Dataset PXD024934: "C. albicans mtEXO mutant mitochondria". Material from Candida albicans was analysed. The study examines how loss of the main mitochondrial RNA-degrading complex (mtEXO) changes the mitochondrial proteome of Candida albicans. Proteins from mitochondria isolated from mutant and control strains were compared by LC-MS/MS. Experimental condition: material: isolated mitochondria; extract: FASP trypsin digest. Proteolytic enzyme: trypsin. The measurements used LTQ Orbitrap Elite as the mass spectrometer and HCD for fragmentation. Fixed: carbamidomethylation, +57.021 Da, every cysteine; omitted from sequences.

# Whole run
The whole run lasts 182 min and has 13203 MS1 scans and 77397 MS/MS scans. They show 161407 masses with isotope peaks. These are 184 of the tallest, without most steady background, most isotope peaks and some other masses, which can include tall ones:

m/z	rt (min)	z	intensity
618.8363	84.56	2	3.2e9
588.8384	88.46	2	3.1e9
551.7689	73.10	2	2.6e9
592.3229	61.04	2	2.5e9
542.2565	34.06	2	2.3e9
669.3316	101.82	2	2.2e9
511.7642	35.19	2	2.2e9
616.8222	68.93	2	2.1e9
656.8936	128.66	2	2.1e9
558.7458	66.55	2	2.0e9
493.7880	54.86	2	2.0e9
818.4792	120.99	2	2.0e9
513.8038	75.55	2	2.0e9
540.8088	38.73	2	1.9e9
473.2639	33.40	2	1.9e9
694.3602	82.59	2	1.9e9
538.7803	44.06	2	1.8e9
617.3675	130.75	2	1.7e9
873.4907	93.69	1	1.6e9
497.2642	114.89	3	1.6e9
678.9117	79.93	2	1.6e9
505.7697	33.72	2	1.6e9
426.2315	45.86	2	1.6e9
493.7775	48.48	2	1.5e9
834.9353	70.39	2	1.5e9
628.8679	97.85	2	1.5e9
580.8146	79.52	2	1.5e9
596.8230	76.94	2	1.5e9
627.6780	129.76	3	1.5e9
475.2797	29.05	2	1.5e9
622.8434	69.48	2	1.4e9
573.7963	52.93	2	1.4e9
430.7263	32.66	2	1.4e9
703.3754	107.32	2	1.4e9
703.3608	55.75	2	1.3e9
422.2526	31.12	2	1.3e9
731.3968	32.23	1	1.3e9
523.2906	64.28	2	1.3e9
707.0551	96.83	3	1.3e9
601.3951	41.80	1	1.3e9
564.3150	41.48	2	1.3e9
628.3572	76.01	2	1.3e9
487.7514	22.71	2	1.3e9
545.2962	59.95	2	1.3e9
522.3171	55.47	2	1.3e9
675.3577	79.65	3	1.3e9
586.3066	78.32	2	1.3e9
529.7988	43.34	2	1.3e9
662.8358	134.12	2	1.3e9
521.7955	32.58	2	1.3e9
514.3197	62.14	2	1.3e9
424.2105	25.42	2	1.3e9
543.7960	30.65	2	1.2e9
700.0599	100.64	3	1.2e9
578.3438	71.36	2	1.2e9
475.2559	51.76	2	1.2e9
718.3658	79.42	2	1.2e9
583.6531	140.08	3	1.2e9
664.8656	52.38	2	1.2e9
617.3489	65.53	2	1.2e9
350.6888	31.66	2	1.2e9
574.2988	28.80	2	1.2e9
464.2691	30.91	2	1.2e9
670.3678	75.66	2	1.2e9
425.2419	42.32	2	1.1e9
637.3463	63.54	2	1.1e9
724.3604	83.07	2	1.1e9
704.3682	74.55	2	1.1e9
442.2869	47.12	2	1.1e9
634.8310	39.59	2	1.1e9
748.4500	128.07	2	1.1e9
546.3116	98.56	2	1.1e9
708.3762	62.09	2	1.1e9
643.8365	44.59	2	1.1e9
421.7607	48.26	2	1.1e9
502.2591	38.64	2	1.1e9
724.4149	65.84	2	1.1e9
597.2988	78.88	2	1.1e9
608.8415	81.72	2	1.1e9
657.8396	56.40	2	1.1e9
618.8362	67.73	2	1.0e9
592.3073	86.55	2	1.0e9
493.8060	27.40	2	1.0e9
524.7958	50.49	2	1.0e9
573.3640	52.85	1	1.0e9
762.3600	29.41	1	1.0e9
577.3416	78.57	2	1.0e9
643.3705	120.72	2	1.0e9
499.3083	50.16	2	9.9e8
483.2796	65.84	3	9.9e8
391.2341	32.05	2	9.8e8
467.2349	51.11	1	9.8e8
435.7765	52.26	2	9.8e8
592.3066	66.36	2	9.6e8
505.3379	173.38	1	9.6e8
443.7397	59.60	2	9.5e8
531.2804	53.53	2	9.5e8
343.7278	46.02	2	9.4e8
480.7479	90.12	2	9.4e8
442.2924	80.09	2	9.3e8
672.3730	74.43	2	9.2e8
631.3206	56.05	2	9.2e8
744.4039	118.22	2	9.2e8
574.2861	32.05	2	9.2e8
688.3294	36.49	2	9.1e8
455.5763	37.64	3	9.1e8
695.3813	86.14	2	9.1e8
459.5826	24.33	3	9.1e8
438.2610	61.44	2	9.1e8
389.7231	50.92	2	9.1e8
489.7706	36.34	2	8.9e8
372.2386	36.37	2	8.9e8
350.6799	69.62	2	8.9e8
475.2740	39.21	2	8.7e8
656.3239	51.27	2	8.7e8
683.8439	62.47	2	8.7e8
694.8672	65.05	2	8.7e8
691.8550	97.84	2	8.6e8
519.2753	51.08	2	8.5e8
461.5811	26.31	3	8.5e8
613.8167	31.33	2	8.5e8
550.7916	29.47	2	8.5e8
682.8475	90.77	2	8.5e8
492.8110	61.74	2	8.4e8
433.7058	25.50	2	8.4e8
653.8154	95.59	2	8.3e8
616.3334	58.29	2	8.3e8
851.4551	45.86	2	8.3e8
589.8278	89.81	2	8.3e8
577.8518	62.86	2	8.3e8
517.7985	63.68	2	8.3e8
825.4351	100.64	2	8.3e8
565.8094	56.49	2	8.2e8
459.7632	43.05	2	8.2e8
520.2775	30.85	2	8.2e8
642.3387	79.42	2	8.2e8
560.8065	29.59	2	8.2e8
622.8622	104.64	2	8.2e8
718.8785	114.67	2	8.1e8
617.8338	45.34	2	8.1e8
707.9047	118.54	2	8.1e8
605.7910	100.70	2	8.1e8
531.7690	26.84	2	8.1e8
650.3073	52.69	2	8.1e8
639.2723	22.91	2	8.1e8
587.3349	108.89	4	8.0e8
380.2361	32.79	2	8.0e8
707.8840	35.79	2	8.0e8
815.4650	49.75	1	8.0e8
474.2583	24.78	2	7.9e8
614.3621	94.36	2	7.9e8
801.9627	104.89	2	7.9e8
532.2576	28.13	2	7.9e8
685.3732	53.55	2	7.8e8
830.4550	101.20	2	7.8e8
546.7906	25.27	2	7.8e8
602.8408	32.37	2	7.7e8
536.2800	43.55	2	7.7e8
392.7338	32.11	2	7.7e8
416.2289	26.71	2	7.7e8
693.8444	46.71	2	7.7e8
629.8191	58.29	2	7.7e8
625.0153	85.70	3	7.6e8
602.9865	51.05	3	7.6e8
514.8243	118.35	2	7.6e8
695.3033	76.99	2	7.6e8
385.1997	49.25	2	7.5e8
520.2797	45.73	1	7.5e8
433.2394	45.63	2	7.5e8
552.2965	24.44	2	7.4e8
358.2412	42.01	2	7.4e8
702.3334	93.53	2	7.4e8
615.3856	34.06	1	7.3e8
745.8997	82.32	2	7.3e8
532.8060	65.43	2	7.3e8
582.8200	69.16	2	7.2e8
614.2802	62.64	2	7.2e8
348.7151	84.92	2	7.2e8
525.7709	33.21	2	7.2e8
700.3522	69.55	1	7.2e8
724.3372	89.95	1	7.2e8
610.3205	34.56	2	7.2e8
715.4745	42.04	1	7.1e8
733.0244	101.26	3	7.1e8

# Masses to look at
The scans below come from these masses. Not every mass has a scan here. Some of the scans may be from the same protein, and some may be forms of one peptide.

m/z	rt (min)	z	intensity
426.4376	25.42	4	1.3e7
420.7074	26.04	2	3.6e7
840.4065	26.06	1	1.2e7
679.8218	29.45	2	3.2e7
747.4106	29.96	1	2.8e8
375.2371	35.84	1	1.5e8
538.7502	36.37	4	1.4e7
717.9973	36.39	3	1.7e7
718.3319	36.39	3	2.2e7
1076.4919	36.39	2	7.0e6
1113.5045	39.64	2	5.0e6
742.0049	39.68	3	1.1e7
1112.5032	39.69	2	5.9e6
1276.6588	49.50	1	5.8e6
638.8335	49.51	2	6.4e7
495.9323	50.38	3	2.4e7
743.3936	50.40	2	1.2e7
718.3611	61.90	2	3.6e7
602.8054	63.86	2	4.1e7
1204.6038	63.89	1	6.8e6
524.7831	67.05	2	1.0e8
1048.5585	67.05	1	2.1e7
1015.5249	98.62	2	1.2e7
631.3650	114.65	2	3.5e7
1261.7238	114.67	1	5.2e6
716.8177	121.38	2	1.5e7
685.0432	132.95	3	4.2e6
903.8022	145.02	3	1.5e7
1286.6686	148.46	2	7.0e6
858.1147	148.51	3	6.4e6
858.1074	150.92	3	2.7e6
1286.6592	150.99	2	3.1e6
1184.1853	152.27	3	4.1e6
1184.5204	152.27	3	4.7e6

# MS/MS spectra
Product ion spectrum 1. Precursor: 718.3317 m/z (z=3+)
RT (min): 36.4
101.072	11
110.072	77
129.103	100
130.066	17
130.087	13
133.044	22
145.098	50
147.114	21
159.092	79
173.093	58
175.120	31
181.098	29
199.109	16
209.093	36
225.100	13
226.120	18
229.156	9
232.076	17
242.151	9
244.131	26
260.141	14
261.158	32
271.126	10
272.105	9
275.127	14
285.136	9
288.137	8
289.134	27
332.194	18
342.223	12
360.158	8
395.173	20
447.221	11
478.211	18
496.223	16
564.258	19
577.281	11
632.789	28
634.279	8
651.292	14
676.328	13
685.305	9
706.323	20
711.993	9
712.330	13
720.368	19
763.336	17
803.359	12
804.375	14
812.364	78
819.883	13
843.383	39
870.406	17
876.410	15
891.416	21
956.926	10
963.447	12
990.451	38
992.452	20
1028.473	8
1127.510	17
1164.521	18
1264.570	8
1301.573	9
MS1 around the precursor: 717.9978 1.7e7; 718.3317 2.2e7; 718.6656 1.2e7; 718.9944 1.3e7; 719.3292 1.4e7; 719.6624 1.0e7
Best candidate: EPWTLSHHGTDSGATQDANK picked at isotope +1, confident
Annotation: 101.07 = Imm-Q; 110.07 = Imm-H; 129.10 = y1-H2O; 130.09 = y1-NH3; 147.11 = y1; 159.09 = Imm-W; 199.11 = a2; 209.09 = b2-H2O; 244.13 = y2-NH3; 261.16 = y2; 332.19 = y3; 395.17 = b3-H2O; 447.22 = y4; 496.22 = b4-H2O; 651.29 = y13²⁺; 676.33 = y6; 711.99 = precursor-H2O³⁺; 712.33 = precursor-NH3³⁺; 763.34 = y15²⁺; 819.88 = y16²⁺; 870.41 = y17²⁺; 891.42 = y9; 963.45 = y18²⁺; 1164.52 = y12; 1301.57 = y13

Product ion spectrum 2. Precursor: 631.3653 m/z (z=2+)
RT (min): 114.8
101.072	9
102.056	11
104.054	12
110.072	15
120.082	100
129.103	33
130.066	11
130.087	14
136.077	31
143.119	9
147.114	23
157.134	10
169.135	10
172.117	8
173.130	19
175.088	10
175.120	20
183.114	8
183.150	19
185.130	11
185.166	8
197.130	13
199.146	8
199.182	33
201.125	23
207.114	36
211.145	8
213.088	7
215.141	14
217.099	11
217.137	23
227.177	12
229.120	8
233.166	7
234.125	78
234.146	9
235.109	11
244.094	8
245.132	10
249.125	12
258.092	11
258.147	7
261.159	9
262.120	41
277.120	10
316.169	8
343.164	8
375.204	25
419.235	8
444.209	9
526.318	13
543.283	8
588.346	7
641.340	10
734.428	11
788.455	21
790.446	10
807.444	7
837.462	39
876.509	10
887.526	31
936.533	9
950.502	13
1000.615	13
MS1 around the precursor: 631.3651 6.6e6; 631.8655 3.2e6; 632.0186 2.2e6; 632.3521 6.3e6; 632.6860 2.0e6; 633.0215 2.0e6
Best candidate: NFIVSLNEVVK, confident
Annotation: 102.06 = Imm-E; 120.08 = Imm-F; 129.10 = y1-H2O; 130.09 = y1-NH3; 147.11 = y1; 234.13 = a2; 262.12 = b2; 343.16 = int. NEV; 375.20 = b3; 444.21 = int. SLNE; 588.35 = y5; 788.46 = y7; 887.53 = y8; 1000.62 = y9

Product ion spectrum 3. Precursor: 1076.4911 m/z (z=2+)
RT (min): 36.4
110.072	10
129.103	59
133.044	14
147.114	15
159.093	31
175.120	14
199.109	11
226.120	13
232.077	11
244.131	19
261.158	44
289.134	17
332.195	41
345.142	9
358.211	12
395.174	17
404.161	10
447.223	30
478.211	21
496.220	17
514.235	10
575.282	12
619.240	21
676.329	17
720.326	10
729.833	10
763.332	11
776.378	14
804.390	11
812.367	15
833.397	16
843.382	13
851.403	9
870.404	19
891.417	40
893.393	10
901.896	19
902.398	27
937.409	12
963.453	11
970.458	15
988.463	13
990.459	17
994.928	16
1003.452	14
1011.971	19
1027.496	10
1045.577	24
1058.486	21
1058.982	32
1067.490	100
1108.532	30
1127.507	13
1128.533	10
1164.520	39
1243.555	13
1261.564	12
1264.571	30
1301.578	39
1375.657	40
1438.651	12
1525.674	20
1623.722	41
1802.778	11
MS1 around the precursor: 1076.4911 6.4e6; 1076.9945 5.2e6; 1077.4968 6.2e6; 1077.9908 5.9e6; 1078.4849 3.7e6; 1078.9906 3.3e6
Best candidate: EPWTLSHHGTDSGATQDANK, confident
Annotation: 110.07 = Imm-H; 129.10 = y1-H2O; 147.11 = y1; 159.09 = Imm-W; 199.11 = a2; 244.13 = y2-NH3; 261.16 = y2; 332.20 = y3; 345.14 = int. TQD; 395.17 = b3-H2O; 447.22 = y4; 496.22 = b4-H2O; 514.24 = b4; 575.28 = y5; 676.33 = y6; 729.83 = b14-H2O²⁺; 763.33 = y15²⁺; 804.39 = y8; 833.40 = b7-H2O; 851.40 = b7; 870.40 = y17²⁺; 891.42 = y9; 901.90 = b17-H2O²⁺; 902.40 = b17-NH3²⁺; 937.41 = b18-H2O²⁺; 963.45 = y18²⁺; 970.46 = b8-H2O; 988.46 = b8; 994.93 = b19-NH3²⁺; 1003.45 = b19²⁺; 1011.97 = y19²⁺; 1067.49 = precursor-H2O²⁺; 1128.53 = b10-H2O; 1164.52 = y12; 1243.56 = b11-H2O; 1261.56 = b11; 1301.58 = y13; 1438.65 = y14; 1525.67 = y15; 1802.78 = b17-H2O

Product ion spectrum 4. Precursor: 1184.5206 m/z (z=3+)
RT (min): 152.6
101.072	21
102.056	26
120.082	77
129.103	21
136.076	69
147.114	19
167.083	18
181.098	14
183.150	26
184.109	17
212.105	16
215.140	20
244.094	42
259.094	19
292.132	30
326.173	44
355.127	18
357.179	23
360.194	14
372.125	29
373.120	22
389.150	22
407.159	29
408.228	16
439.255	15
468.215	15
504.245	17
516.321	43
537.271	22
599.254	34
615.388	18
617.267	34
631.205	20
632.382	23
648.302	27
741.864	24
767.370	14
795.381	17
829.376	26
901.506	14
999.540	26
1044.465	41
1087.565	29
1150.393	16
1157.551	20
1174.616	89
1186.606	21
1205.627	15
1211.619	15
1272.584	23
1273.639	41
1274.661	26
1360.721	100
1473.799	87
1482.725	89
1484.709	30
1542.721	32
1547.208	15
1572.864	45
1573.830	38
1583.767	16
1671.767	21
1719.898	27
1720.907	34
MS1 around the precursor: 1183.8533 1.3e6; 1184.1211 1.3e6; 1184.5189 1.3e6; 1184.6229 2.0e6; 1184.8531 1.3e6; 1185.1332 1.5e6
Best candidate: QMELDPCDEENFEELSTPIDLSQYEENFK picked at isotope +2, probable
Annotation: 101.07 = a1; 102.06 = Imm-E; 120.08 = Imm-F; 129.10 = y1-H2O; 136.08 = Imm-Y; 147.11 = y1; 326.17 = int. LDP; 372.13 = b3-NH3; 373.12 = int. DPC; 389.15 = b3; 408.23 = y3; 439.26 = int. PIDL; 537.27 = y4; 599.25 = b5-H2O; 617.27 = b5; 631.21 = int. PCDEE; 648.30 = y5-H2O; 741.86 = y12²⁺; 829.38 = y6; 1044.47 = y8; 1157.55 = y9; 1272.58 = y10; 1482.73 = y12; 1583.77 = y13

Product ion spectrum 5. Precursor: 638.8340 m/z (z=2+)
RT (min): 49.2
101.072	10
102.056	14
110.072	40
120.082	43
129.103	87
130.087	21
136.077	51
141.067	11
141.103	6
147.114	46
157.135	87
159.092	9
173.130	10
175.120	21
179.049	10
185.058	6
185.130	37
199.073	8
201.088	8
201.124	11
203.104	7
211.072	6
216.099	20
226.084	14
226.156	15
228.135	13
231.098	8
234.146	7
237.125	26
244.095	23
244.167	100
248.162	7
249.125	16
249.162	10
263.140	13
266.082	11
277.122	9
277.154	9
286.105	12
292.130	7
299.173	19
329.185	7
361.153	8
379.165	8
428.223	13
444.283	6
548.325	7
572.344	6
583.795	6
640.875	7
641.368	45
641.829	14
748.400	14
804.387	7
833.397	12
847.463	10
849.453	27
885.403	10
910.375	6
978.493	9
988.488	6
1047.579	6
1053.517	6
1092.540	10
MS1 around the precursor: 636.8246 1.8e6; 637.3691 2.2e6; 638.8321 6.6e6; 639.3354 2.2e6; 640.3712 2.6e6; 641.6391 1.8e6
Best candidate: ALNEGGYQSIPK, confident
Annotation: 101.07 = Imm-Q; 102.06 = Imm-E; 129.10 = y1-H2O; 130.09 = y1-NH3; 136.08 = Imm-Y; 147.11 = y1; 157.14 = a2; 185.13 = b2; 226.08 = int. EGG-H2O; 226.16 = y2-H2O; 244.10 = int. EGG; 244.17 = y2; 299.17 = b3; 329.19 = int. QSI; 361.15 = int. YQS-H2O; 379.17 = int. YQS; 444.28 = y4; 572.34 = y5; 849.45 = y8; 978.49 = y9; 1092.54 = y10

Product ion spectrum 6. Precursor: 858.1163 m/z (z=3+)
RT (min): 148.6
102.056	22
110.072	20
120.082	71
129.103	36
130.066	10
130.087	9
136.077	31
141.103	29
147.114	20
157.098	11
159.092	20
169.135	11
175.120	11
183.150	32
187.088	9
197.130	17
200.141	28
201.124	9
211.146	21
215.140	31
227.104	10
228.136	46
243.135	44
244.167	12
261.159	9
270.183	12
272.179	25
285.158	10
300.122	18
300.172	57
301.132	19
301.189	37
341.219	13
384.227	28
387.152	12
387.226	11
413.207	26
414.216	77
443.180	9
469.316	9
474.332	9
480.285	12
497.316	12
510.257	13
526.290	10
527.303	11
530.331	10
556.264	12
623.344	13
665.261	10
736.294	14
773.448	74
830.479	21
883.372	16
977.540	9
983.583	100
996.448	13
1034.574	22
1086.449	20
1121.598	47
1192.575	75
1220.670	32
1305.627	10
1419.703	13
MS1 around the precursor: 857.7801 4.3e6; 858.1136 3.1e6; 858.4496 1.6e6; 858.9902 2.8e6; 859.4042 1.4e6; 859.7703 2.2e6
Best candidate: ELFPESELTEENGIPLPSDIITK picked at isotope +1, possible; ELFPESELTEEN[+0.9840]GIPLPSDIITK, unlikely
Deamidation and a 13C precursor both add about 1 Da.
Annotation (first sequence): 102.06 = a1; 120.08 = Imm-F; 129.10 = y1-H2O; 130.09 = y1-NH3; 147.11 = y1; 215.14 = a2; 243.14 = b2; 285.16 = int. NGI; 300.12 = int. PSD; 387.23 = y7²⁺; 413.21 = int. LPSD; 443.18 = int. PESE; 474.33 = y4; 510.26 = int. PLPSD; 526.29 = int. PSDII; 556.26 = int. PESEL; 623.34 = int. PLPSDI; 773.45 = y7; 983.58 = y9

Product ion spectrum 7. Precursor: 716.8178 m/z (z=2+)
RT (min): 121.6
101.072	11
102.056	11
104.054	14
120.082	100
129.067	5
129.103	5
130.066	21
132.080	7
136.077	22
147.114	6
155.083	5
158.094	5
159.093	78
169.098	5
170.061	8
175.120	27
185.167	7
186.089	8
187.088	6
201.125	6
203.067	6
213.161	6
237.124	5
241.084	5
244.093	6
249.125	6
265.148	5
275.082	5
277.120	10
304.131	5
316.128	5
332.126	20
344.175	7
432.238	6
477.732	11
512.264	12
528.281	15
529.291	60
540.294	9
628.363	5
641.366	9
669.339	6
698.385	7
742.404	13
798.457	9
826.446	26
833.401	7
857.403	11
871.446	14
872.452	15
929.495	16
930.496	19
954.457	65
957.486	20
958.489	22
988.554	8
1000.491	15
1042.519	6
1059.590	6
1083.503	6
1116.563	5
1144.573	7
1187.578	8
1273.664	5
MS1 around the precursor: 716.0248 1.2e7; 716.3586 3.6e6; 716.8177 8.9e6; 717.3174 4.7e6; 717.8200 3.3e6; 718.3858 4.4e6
Best candidate: DSFEPGMEFFAR, confident
Annotation: 102.06 = Imm-E; 104.05 = Imm-M; 120.08 = Imm-F; 158.09 = y1-NH3; 175.12 = y1; 203.07 = b2; 332.13 = b3-H2O; 477.73 = y8²⁺; 540.29 = y4; 669.34 = y5; 857.40 = y7; 954.46 = y8; 1083.50 = y9

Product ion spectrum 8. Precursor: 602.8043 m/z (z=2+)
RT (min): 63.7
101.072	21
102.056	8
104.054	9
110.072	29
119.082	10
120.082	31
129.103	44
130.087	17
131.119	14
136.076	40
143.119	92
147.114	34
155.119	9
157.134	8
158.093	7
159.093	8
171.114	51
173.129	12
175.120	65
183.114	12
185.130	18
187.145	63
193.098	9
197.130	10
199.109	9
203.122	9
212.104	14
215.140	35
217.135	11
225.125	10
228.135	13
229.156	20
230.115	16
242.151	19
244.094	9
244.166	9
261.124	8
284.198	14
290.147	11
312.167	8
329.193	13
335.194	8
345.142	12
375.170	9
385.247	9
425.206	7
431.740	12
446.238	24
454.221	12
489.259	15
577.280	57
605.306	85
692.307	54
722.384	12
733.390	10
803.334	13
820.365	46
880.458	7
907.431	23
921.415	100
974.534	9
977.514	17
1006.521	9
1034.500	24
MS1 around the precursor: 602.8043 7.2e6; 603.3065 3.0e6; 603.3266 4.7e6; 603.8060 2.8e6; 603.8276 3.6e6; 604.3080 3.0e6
Best candidate: GIITQDMGVDR, confident
Annotation: 101.07 = Imm-Q; 104.05 = Imm-M; 143.12 = a2; 158.09 = y1-NH3; 171.11 = b2; 175.12 = y1; 187.15 = int. IT-CO; 197.13 = int. IT-H2O; 212.10 = int. TQ-H2O; 215.14 = int. IT; 230.12 = int. TQ; 244.09 = int. QD; 284.20 = b3; 290.15 = y2; 345.14 = int. TQD; 385.25 = b4; 446.24 = y4; 577.28 = y5; 692.31 = y6; 803.33 = y7-NH3; 820.37 = y7; 921.42 = y8; 1034.50 = y9

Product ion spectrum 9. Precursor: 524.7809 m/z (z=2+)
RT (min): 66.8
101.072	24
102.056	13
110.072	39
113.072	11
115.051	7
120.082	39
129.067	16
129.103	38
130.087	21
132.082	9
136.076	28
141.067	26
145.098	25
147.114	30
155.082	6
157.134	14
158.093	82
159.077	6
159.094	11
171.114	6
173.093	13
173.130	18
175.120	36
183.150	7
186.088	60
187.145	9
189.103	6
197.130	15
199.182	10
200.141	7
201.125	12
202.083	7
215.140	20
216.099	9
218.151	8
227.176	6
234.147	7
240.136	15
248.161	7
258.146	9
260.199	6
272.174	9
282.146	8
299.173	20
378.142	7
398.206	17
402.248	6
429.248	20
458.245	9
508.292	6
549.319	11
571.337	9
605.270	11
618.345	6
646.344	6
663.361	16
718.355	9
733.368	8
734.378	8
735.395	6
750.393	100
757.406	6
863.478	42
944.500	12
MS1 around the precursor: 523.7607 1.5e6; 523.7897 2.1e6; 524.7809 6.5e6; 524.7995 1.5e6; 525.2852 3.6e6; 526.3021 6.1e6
Best candidate: NAISNFNLR, confident
Annotation: 120.08 = Imm-F; 158.09 = a2; 175.12 = y1; 186.09 = b2; 282.15 = b3-NH3; 299.17 = b3; 402.25 = y3; 549.32 = y4; 663.36 = y5; 733.37 = y6-NH3; 750.39 = y6; 863.48 = y7

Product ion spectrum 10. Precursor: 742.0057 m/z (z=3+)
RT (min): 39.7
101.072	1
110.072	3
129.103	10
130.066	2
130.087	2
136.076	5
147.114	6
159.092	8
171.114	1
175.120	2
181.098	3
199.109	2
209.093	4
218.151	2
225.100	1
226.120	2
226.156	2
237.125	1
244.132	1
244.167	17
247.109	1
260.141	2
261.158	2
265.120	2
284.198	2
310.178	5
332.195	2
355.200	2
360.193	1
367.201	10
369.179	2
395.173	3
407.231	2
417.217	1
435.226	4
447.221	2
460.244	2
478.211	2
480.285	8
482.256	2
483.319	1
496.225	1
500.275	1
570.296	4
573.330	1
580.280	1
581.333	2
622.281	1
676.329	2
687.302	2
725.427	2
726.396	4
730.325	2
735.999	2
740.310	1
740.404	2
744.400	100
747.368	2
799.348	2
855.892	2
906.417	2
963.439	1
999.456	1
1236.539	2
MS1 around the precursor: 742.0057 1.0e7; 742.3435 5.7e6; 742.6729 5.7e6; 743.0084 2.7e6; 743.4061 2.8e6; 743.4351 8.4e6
Best candidate: EPWTLSHHGTDSEATQDANK, confident
Annotation: 101.07 = Imm-Q; 110.07 = Imm-H; 129.10 = y1-H2O; 130.09 = y1-NH3; 147.11 = y1; 159.09 = Imm-W; 199.11 = a2; 209.09 = b2-H2O; 244.13 = y2-NH3; 261.16 = y2; 332.20 = y3; 395.17 = b3-H2O; 447.22 = y4; 496.23 = b4-H2O; 622.28 = b11-H2O²⁺; 676.33 = y6; 687.30 = y13²⁺; 736.00 = precursor-H2O³⁺; 747.37 = y7; 799.35 = y15²⁺; 855.89 = y16²⁺; 906.42 = y17²⁺; 963.44 = y9; 999.46 = y18²⁺; 1236.54 = y12

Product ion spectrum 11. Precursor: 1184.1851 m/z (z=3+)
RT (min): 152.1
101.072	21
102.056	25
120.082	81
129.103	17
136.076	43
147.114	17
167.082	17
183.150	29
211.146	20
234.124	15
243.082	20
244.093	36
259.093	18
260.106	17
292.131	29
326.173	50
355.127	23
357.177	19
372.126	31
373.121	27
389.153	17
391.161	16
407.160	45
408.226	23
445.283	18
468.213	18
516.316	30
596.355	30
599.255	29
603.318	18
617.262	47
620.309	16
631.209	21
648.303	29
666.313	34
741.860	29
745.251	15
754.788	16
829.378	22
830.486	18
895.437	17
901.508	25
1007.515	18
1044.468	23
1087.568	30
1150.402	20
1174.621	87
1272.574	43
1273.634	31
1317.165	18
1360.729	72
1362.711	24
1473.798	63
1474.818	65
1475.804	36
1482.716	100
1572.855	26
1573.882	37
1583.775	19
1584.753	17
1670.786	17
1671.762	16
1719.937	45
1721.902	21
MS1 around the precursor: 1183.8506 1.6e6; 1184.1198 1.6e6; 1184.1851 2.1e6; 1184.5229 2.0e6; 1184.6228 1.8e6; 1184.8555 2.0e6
Best candidate: QMELDPCDEENFEELSTPIDLSQYEENFK picked at isotope +1, probable
Annotation: 101.07 = a1; 102.06 = Imm-E; 120.08 = Imm-F; 129.10 = y1-H2O; 136.08 = Imm-Y; 147.11 = y1; 243.08 = b2-NH3; 260.11 = b2; 326.17 = int. LDP; 372.13 = b3-NH3; 373.12 = int. DPC; 389.15 = b3; 391.16 = int. ENF; 408.23 = y3; 599.26 = b5-H2O; 617.26 = b5; 631.21 = int. PCDEE; 648.30 = y5-H2O; 666.31 = y5; 741.86 = y12²⁺; 745.25 = int. PCDEEN; 829.38 = y6; 1044.47 = y8; 1272.57 = y10; 1482.72 = y12; 1583.78 = y13; 1670.79 = y14

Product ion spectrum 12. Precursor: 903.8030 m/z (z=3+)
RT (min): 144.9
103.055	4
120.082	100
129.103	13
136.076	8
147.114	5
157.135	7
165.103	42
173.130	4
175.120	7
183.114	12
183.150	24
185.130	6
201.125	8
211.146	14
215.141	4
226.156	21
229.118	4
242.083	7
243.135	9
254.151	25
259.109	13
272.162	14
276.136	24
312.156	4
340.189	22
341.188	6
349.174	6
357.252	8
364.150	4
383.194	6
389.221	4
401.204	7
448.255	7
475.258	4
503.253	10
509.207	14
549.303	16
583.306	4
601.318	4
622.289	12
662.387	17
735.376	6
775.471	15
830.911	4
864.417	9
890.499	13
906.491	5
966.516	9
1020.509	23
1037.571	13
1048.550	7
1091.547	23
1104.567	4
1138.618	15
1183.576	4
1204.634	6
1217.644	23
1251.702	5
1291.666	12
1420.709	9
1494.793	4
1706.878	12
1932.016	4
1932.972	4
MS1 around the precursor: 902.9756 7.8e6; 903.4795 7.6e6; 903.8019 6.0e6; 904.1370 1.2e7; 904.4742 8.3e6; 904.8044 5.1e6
Best candidate: FQPIEYPKPDNELTFDILTSVSR, confident
Annotation: 120.08 = Imm-F; 136.08 = Imm-Y; 175.12 = y1; 183.15 = int. PI-CO; 201.13 = int. DI-CO; 211.15 = int. PI; 215.14 = int. LT; 226.16 = int. PK; 229.12 = int. DI; 243.14 = int. IE; 259.11 = b2-NH3; 276.14 = b2; 340.19 = int. PIE; 364.15 = int. TFD; 389.22 = int. YPK; 448.26 = y4; 503.25 = int. PIEY; 549.30 = y5; 662.39 = y6; 775.47 = y7; 890.50 = y8; 966.52 = y17²⁺; 1037.57 = y9; 1138.62 = y10; 1217.64 = y21²⁺; 1251.70 = y11; 1494.79 = y13; 1706.88 = y15; 1932.02 = y17

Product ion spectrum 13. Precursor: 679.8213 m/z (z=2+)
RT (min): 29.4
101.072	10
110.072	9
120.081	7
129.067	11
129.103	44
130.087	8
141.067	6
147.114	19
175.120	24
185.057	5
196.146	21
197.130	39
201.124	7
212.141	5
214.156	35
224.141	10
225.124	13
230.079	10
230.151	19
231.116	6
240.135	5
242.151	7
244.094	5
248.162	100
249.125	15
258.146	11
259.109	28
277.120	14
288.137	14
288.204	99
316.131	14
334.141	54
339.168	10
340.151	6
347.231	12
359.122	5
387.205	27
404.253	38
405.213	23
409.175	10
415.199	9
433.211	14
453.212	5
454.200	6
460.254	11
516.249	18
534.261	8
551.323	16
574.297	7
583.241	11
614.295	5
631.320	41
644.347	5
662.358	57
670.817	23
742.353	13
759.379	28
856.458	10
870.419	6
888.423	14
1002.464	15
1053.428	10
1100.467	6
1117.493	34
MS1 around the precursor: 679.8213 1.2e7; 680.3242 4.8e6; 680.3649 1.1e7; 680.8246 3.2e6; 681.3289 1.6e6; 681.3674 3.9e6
Best candidate: QLDNEQGNGDLR, confident
Annotation: 101.07 = a1; 175.12 = y1; 214.16 = a2; 224.14 = b2-H2O; 225.12 = b2-NH3; 242.15 = b2; 288.20 = y2; 339.17 = b3-H2O; 340.15 = b3-NH3; 359.12 = int. DNE; 453.21 = b4-H2O; 454.20 = b4-NH3; 460.25 = y4; 574.30 = y5; 583.24 = b5-NH3; 614.30 = y6-NH3; 631.32 = y6; 670.82 = precursor-H2O²⁺; 742.35 = y7-NH3; 759.38 = y7; 870.42 = y8-H2O; 888.42 = y8; 1002.46 = y9; 1053.43 = b10-H2O; 1100.47 = y10-NH3; 1117.49 = y10

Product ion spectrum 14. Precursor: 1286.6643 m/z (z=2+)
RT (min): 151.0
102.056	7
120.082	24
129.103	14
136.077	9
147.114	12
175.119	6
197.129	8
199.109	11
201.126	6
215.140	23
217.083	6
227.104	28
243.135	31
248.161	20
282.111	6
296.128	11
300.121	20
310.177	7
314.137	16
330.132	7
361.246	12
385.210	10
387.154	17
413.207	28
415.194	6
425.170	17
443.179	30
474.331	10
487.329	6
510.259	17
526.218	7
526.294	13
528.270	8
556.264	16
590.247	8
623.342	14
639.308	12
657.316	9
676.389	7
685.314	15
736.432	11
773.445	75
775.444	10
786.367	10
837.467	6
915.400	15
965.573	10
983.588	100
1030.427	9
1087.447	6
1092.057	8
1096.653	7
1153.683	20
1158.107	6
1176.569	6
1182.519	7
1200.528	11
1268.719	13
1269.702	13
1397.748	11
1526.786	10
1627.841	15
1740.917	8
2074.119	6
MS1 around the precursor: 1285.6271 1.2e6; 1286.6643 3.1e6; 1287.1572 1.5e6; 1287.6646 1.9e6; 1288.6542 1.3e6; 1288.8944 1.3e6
Best candidate: ELFPESELTEEN[+0.9840]GIPLPSDIITK, probable
Annotation: 102.06 = a1; 120.08 = Imm-F; 129.10 = y1-H2O; 147.11 = y1; 199.11 = int. PE-CO; 215.14 = a2; 217.08 = int. ES; 227.10 = int. PE; 243.14 = b2; 248.16 = y2; 282.11 = int. PSD-H2O; 300.12 = int. PSD; 314.14 = int. PES; 361.25 = y3; 413.21 = int. LPSD; 443.18 = int. PESE; 474.33 = y4; 510.26 = int. PLPSD; 556.26 = int. PESEL; 623.34 = int. PLPSDI; 657.32 = int. PESELT; 676.39 = y6; 685.31 = b6-H2O; 773.45 = y7; 965.57 = y9-H2O; 983.59 = y9; 1092.06 = y20²⁺; 1096.65 = y10; 1153.68 = y11; 1268.72 = y12; 1397.75 = y13; 1526.79 = y14; 1627.84 = y15; 1740.92 = y16

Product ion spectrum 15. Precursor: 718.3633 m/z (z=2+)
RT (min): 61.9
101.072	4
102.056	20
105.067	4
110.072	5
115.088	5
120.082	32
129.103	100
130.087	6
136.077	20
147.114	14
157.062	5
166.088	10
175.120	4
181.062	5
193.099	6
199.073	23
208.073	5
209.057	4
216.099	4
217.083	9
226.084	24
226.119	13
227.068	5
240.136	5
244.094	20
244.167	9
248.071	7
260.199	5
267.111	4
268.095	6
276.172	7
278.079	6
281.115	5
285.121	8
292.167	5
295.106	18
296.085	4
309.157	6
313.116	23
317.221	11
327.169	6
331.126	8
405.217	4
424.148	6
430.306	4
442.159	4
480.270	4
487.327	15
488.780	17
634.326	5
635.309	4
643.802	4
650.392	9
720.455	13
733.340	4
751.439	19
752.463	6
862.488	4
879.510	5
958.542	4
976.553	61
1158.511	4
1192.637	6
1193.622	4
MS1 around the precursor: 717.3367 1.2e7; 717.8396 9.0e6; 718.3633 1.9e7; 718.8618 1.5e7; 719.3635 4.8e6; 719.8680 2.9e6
Best candidate: ENSEPQTYGLGIK, confident
Annotation: 101.07 = Imm-Q; 102.06 = a1; 129.10 = y1-H2O; 130.09 = y1-NH3; 136.08 = Imm-Y; 147.11 = y1; 199.07 = int. SE-H2O; 216.10 = a2; 217.08 = int. SE; 226.08 = b2-H2O; 226.12 = int. PQ; 227.07 = b2-NH3; 244.09 = b2; 260.20 = y2; 309.16 = int. PQT-H2O; 313.12 = b3-H2O; 317.22 = y3; 327.17 = int. PQT; 331.13 = b3; 430.31 = y4; 442.16 = b4-H2O; 480.27 = y9-NH3²⁺; 487.33 = y5; 488.78 = y9²⁺; 650.39 = y6; 751.44 = y7; 958.54 = y9-H2O; 976.55 = y9; 1158.51 = b11-H2O; 1192.64 = y11

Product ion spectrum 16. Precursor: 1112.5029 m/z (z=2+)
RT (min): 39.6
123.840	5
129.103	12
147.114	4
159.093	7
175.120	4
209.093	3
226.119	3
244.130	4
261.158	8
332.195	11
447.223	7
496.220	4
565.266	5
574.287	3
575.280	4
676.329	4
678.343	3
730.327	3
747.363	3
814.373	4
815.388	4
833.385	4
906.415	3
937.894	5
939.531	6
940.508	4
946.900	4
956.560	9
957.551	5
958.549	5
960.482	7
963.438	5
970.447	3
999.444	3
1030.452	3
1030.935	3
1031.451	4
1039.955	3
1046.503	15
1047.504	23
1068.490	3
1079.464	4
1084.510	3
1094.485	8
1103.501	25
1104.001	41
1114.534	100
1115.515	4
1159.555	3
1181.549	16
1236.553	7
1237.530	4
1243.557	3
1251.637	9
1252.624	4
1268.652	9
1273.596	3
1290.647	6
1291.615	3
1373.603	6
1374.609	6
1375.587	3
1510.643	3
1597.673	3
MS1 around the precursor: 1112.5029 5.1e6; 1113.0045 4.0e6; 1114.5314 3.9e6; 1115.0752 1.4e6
Same neutral mass as scan 10, in a different charge state and at about the same time. Shared peaks include that scan's y3, y4, y6, y7, y9, y12, y17²⁺ and y18²⁺.
Best candidate: EPWTLSHHGTDSEATQDANK, confident
Annotation: 129.10 = y1-H2O; 147.11 = y1; 159.09 = Imm-W; 209.09 = b2-H2O; 244.13 = y2-NH3; 261.16 = y2; 332.20 = y3; 447.22 = y4; 496.22 = b4-H2O; 575.28 = y5; 676.33 = y6; 730.33 = y7-NH3; 747.36 = y7; 833.39 = b7-H2O; 906.42 = y17²⁺; 937.89 = b17-H2O²⁺; 946.90 = b17²⁺; 963.44 = y9; 970.45 = b8-H2O; 999.44 = y18²⁺; 1030.45 = b19-H2O²⁺; 1030.94 = b19-NH3²⁺; 1103.50 = precursor-H2O²⁺; 1104.00 = precursor-NH3²⁺; 1236.55 = y12; 1243.56 = b11-H2O; 1373.60 = y13; 1374.61 = y13 iso1; 1510.64 = y14; 1597.67 = y15

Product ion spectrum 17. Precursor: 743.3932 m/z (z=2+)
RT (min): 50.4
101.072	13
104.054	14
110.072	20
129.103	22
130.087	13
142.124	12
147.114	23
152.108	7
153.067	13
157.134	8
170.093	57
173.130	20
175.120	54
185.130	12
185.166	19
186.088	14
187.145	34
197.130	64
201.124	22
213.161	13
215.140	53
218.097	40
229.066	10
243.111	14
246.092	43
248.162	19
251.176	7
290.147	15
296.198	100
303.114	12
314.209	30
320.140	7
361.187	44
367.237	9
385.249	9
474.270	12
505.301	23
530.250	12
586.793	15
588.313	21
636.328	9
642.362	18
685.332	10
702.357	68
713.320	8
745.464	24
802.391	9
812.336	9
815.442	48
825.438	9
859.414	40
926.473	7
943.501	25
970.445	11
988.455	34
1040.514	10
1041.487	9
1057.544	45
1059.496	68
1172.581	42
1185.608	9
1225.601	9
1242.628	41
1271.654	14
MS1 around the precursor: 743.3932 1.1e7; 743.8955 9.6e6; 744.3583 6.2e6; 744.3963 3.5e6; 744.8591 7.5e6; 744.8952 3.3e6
Best candidate: LTVLAEGCHGSLTK, confident
Annotation: 110.07 = Imm-H; 129.10 = y1-H2O; 130.09 = y1-NH3; 147.11 = y1; 157.13 = int. LA-CO; 173.13 = int. TV-CO; 185.13 = int. LA; 185.17 = int. VL-CO; 187.15 = a2; 197.13 = b2-H2O; 201.12 = int. TV; 213.16 = int. VL; 215.14 = b2; 248.16 = y2; 296.20 = b3-H2O; 314.21 = b3; 385.25 = int. TVLA; 505.30 = y5; 530.25 = y10²⁺; 586.79 = y11²⁺; 636.33 = y12²⁺; 642.36 = y6; 802.39 = y7; 859.41 = y8; 970.45 = y9-H2O; 988.46 = y9; 1041.49 = y10-H2O; 1059.50 = y10; 1172.58 = y11; 1271.65 = y12
Probably mixed in: NMGQNQINNIADR (2+, m/z 744.36): 175.12 = y1; 246.09 = b2; 290.15 = y2; 303.11 = b3; 361.19 = y3; 474.27 = y4; 588.31 = y5; 702.36 = y6; 815.44 = y7; 943.50 = y8; 1057.54 = y9; 1185.61 = y10; 1242.63 = y11

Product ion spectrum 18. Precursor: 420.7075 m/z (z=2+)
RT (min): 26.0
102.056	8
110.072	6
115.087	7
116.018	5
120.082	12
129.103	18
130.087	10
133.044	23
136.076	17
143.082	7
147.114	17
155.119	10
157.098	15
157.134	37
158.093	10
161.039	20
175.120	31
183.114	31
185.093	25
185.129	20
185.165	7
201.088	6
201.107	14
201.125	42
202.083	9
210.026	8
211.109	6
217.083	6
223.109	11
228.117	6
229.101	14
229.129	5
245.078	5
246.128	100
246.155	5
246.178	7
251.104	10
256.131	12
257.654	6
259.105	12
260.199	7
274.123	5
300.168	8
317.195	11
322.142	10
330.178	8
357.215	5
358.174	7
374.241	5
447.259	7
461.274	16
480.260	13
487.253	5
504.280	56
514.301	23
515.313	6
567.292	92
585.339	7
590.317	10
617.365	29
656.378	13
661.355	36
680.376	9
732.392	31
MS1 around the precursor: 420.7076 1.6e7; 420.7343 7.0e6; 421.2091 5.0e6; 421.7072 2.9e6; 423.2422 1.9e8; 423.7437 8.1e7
Best candidate: CISYAAR, confident
Annotation: 133.04 = a1; 136.08 = Imm-Y; 158.09 = y1-NH3; 175.12 = y1; 229.13 = y2-NH3; 246.13 = a2; 246.16 = y2; 274.12 = b2; 300.17 = y3-NH3; 317.20 = y3; 322.14 = int. SYA; 480.26 = y4; 567.29 = y5; 680.38 = y6

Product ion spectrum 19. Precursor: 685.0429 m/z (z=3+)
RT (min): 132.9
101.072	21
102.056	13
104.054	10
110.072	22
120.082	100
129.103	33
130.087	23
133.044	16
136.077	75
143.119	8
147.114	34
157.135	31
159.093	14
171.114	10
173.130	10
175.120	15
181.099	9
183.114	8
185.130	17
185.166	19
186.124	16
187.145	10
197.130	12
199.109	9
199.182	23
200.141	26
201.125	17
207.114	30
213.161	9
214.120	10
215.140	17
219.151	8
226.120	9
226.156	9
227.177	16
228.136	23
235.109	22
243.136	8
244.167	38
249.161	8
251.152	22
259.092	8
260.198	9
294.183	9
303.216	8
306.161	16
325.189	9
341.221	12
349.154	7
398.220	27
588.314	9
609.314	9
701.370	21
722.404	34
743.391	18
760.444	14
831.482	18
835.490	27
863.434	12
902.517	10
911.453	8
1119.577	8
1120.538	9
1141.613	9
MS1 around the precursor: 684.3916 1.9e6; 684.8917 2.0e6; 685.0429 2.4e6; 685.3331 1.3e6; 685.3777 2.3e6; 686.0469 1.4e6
Best candidate: LHFPGGILVGCAAGFVNVPK, confident
Annotation: 110.07 = Imm-H; 120.08 = Imm-F; 129.10 = y1-H2O; 130.09 = y1-NH3; 133.04 = Imm-C(cam); 147.11 = y1; 226.16 = y2-H2O; 228.14 = int. GGI; 244.17 = y2; 251.15 = b2; 325.19 = int. PGGI; 341.22 = int. GGIL; 398.22 = b3; 609.31 = b6; 722.40 = b7; 760.44 = y7; 831.48 = y8; 835.49 = b8; 902.52 = y9; 1119.58 = y11

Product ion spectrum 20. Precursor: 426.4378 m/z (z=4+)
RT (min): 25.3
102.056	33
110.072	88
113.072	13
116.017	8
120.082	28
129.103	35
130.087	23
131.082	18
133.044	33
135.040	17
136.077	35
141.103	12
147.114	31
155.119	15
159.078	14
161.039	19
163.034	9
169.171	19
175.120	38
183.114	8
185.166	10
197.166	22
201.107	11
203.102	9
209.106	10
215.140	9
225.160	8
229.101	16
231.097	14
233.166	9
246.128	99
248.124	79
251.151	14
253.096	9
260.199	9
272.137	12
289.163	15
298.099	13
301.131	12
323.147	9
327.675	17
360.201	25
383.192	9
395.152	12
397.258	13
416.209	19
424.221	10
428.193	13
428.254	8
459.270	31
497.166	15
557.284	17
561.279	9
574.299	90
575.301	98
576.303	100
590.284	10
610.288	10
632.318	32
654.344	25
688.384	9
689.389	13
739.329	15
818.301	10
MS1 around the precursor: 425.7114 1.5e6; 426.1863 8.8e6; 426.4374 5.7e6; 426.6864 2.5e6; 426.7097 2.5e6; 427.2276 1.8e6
Best candidate: TGTYHDEDEPCHLK picked at isotope +1, probable
Annotation: 102.06 = Imm-E; 110.07 = Imm-H; 129.10 = y1-H2O; 130.09 = y1-NH3; 131.08 = a2; 133.04 = Imm-C(cam); 136.08 = Imm-Y; 147.11 = y1; 159.08 = b2; 260.20 = y2; 327.68 = y5²⁺; 383.19 = y6-H2O²⁺; 397.26 = y3; 557.28 = y4; 654.34 = y5

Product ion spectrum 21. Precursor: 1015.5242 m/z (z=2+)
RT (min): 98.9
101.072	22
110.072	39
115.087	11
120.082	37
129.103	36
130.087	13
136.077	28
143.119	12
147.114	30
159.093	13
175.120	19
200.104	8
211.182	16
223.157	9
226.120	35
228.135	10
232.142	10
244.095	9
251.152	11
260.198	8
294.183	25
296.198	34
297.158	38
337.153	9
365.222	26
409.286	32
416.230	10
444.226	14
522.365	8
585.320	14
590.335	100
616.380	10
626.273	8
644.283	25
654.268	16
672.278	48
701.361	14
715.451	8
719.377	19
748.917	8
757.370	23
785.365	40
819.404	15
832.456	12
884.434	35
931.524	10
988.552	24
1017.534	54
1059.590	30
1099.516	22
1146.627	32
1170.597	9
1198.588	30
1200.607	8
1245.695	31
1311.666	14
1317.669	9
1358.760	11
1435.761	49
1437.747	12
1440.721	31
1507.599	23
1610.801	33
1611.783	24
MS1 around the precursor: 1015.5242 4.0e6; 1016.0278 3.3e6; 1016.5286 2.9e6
Best candidate: AGDFGSHIVSGAVIEPQAFK, confident
Annotation: 101.07 = a2; 110.07 = Imm-H; 120.08 = Imm-F; 129.10 = y1-H2O; 130.09 = y1-NH3; 147.11 = y1; 200.10 = int. QA; 223.16 = int. HI-CO; 226.12 = int. PQ; 228.14 = int. GAV; 244.10 = b3; 251.15 = int. HI; 294.18 = y2; 297.16 = int. PQA; 365.22 = y3; 444.23 = int. PQAF; 590.34 = y5; 644.28 = a7; 654.27 = b7-H2O; 672.28 = b7; 701.36 = y6-H2O; 719.38 = y6; 757.37 = a8; 785.37 = b8; 832.46 = y7; 884.43 = b9; 931.52 = y8; 1059.59 = y10; 1099.52 = b12; 1146.63 = y11; 1170.60 = a13; 1198.59 = b13; 1245.70 = y12; 1311.67 = b14; 1440.72 = b15

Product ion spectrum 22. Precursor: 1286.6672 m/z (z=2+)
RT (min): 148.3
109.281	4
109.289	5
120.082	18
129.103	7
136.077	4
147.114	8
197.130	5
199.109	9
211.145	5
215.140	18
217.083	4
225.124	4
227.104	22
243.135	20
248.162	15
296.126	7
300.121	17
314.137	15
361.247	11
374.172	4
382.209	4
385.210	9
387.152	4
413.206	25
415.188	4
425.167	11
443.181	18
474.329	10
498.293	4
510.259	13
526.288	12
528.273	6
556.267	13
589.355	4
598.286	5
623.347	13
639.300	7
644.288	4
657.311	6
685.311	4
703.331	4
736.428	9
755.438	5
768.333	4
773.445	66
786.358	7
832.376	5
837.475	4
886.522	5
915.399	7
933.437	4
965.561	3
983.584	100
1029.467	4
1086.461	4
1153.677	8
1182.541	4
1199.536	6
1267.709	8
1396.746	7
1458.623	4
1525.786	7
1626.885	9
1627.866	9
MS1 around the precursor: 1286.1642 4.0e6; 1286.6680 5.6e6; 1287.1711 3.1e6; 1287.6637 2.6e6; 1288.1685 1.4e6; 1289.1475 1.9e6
Best candidate: ELFPESELTEENGIPLPSDIITK picked at isotope +1, confident
Annotation: 120.08 = Imm-F; 129.10 = y1-H2O; 147.11 = y1; 199.11 = int. PE-CO; 211.15 = int. IP; 215.14 = a2; 217.08 = int. ES; 225.12 = b2-H2O; 227.10 = int. PE; 243.14 = b2; 248.16 = y2; 296.13 = int. PES-H2O; 300.12 = int. PSD; 314.14 = int. PES; 361.25 = y3; 374.17 = int. FPE; 382.21 = int. NGIP; 413.21 = int. LPSD; 443.18 = int. PESE; 474.33 = y4; 510.26 = int. PLPSD; 526.29 = int. PSDII; 589.36 = y5; 598.29 = b5-H2O; 657.31 = int. PESELT; 685.31 = b6-H2O; 703.33 = b6; 755.44 = y7-H2O; 773.45 = y7; 832.38 = b7; 886.52 = y8; 965.56 = y9-H2O; 983.58 = y9; 1153.68 = y11; 1267.71 = y12; 1396.75 = y13; 1458.62 = b13-NH3; 1525.79 = y14; 1626.89 = y15

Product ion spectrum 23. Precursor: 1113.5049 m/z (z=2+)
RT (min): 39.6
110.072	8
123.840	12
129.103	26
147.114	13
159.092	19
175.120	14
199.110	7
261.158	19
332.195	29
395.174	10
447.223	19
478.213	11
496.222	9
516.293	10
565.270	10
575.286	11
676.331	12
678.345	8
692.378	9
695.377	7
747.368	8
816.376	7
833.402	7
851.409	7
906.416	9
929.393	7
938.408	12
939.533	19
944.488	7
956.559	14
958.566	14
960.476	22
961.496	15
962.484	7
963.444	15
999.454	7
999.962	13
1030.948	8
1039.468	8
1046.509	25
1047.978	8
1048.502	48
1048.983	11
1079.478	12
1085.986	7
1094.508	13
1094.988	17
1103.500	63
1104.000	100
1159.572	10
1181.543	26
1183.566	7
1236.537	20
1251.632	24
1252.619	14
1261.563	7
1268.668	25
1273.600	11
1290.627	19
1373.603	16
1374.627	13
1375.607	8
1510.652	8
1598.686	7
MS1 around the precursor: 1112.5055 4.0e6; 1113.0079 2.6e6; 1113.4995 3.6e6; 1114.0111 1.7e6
Best candidate: EPWTLSHHGTDSEATQDANK picked at isotope +2, confident
Annotation: 110.07 = Imm-H; 129.10 = y1-H2O; 147.11 = y1; 159.09 = Imm-W; 199.11 = a2; 261.16 = y2; 332.20 = y3; 395.17 = b3-H2O; 447.22 = y4; 496.22 = b4-H2O; 575.29 = y5; 676.33 = y6; 747.37 = y7; 833.40 = b7-H2O; 851.41 = b7; 906.42 = y17²⁺; 938.41 = b17-NH3²⁺; 963.44 = y9; 999.45 = y18²⁺; 999.96 = y18²⁺ iso1; 1030.95 = b19-NH3²⁺; 1039.47 = y19-NH3²⁺; 1047.98 = y19²⁺; 1103.50 = precursor-H2O²⁺; 1104.00 = precursor-NH3²⁺; 1236.54 = y12; 1261.56 = b11; 1373.60 = y13; 1510.65 = y14

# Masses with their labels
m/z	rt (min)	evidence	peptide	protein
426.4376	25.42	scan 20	TGTYHDEDEPCHLK picked at isotope +1	Electron transfer flavoprotein-ubiquinone oxidoreductase (A0A1D8PNB3)
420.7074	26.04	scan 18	CISYAAR	Electron transfer flavoprotein-ubiquinone oxidoreductase (A0A1D8PNB3)
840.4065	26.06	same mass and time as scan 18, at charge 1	CISYAAR	Electron transfer flavoprotein-ubiquinone oxidoreductase (A0A1D8PNB3)
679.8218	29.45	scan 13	QLDNEQGNGDLR	Electron transfer flavoprotein-ubiquinone oxidoreductase (A0A1D8PNB3)
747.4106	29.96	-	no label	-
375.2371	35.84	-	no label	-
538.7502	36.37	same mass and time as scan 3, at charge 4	EPWTLSHHGTDSGATQDANK	Electron transfer flavoprotein-ubiquinone oxidoreductase (A0A1D8PNB3)
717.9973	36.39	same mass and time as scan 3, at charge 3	EPWTLSHHGTDSGATQDANK	Electron transfer flavoprotein-ubiquinone oxidoreductase (A0A1D8PNB3)
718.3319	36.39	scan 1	EPWTLSHHGTDSGATQDANK picked at isotope +1	Electron transfer flavoprotein-ubiquinone oxidoreductase (A0A1D8PNB3)
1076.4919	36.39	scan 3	EPWTLSHHGTDSGATQDANK	Electron transfer flavoprotein-ubiquinone oxidoreductase (A0A1D8PNB3)
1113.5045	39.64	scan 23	EPWTLSHHGTDSEATQDANK picked at isotope +2	a variant or close relative of Electron transfer flavoprotein-ubiquinone oxidoreductase (A0A1D8PNB3)
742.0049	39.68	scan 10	EPWTLSHHGTDSEATQDANK	a variant or close relative of Electron transfer flavoprotein-ubiquinone oxidoreductase (A0A1D8PNB3)
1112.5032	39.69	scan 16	EPWTLSHHGTDSEATQDANK	a variant or close relative of Electron transfer flavoprotein-ubiquinone oxidoreductase (A0A1D8PNB3)
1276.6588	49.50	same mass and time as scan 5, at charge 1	ALNEGGYQSIPK	Electron transfer flavoprotein-ubiquinone oxidoreductase (A0A1D8PNB3)
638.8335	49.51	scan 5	ALNEGGYQSIPK	Electron transfer flavoprotein-ubiquinone oxidoreductase (A0A1D8PNB3)
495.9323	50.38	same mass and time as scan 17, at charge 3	LTVLAEGCHGSLTK	Electron transfer flavoprotein-ubiquinone oxidoreductase (A0A1D8PNB3)
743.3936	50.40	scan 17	LTVLAEGCHGSLTK	Electron transfer flavoprotein-ubiquinone oxidoreductase (A0A1D8PNB3)
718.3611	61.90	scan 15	ENSEPQTYGLGIK	Electron transfer flavoprotein-ubiquinone oxidoreductase (A0A1D8PNB3)
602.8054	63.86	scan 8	GIITQDMGVDR	Electron transfer flavoprotein-ubiquinone oxidoreductase (A0A1D8PNB3)
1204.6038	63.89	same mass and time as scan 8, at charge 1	GIITQDMGVDR	Electron transfer flavoprotein-ubiquinone oxidoreductase (A0A1D8PNB3)
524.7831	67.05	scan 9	NAISNFNLR	Electron transfer flavoprotein-ubiquinone oxidoreductase (A0A1D8PNB3)
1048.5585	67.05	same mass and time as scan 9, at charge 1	NAISNFNLR	Electron transfer flavoprotein-ubiquinone oxidoreductase (A0A1D8PNB3)
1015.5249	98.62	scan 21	AGDFGSHIVSGAVIEPQAFK	Electron transfer flavoprotein-ubiquinone oxidoreductase (A0A1D8PNB3)
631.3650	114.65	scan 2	NFIVSLNEVVK	Electron transfer flavoprotein-ubiquinone oxidoreductase (A0A1D8PNB3)
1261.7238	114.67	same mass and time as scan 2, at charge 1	NFIVSLNEVVK	Electron transfer flavoprotein-ubiquinone oxidoreductase (A0A1D8PNB3)
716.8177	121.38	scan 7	DSFEPGMEFFAR	Electron transfer flavoprotein-ubiquinone oxidoreductase (A0A1D8PNB3)
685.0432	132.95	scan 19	LHFPGGILVGCAAGFVNVPK	Electron transfer flavoprotein-ubiquinone oxidoreductase (A0A1D8PNB3)
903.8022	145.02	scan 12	FQPIEYPKPDNELTFDILTSVSR	Electron transfer flavoprotein-ubiquinone oxidoreductase (A0A1D8PNB3)
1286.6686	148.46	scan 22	ELFPESELTEENGIPLPSDIITK picked at isotope +1	Electron transfer flavoprotein-ubiquinone oxidoreductase (A0A1D8PNB3)
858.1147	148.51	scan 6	ELFPESELTEENGIPLPSDIITK picked at isotope +1 (uncertain)	Electron transfer flavoprotein-ubiquinone oxidoreductase (A0A1D8PNB3), if the peptide is right
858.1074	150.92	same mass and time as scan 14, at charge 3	ELFPESELTEEN[+0.9840]GIPLPSDIITK	Electron transfer flavoprotein-ubiquinone oxidoreductase (A0A1D8PNB3)
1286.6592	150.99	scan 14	ELFPESELTEEN[+0.9840]GIPLPSDIITK	Electron transfer flavoprotein-ubiquinone oxidoreductase (A0A1D8PNB3)
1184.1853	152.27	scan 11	QMELDPCDEENFEELSTPIDLSQYEENFK picked at isotope +1	Electron transfer flavoprotein-ubiquinone oxidoreductase (A0A1D8PNB3)
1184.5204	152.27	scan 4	QMELDPCDEENFEELSTPIDLSQYEENFK picked at isotope +2	Electron transfer flavoprotein-ubiquinone oxidoreductase (A0A1D8PNB3)

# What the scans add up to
- Scans 1, 2, 3, 4, 5, 7, 8, 9, 10, 11, 12, 13, 14, 15, 16, 17, 18, 19, 20, 21, 22 and 23: 17 peptides of Electron transfer flavoprotein-ubiquinone oxidoreductase (CAALFM_C501960CA, A0A1D8PNB3) or of its close relatives. Scan 6 may belong here too.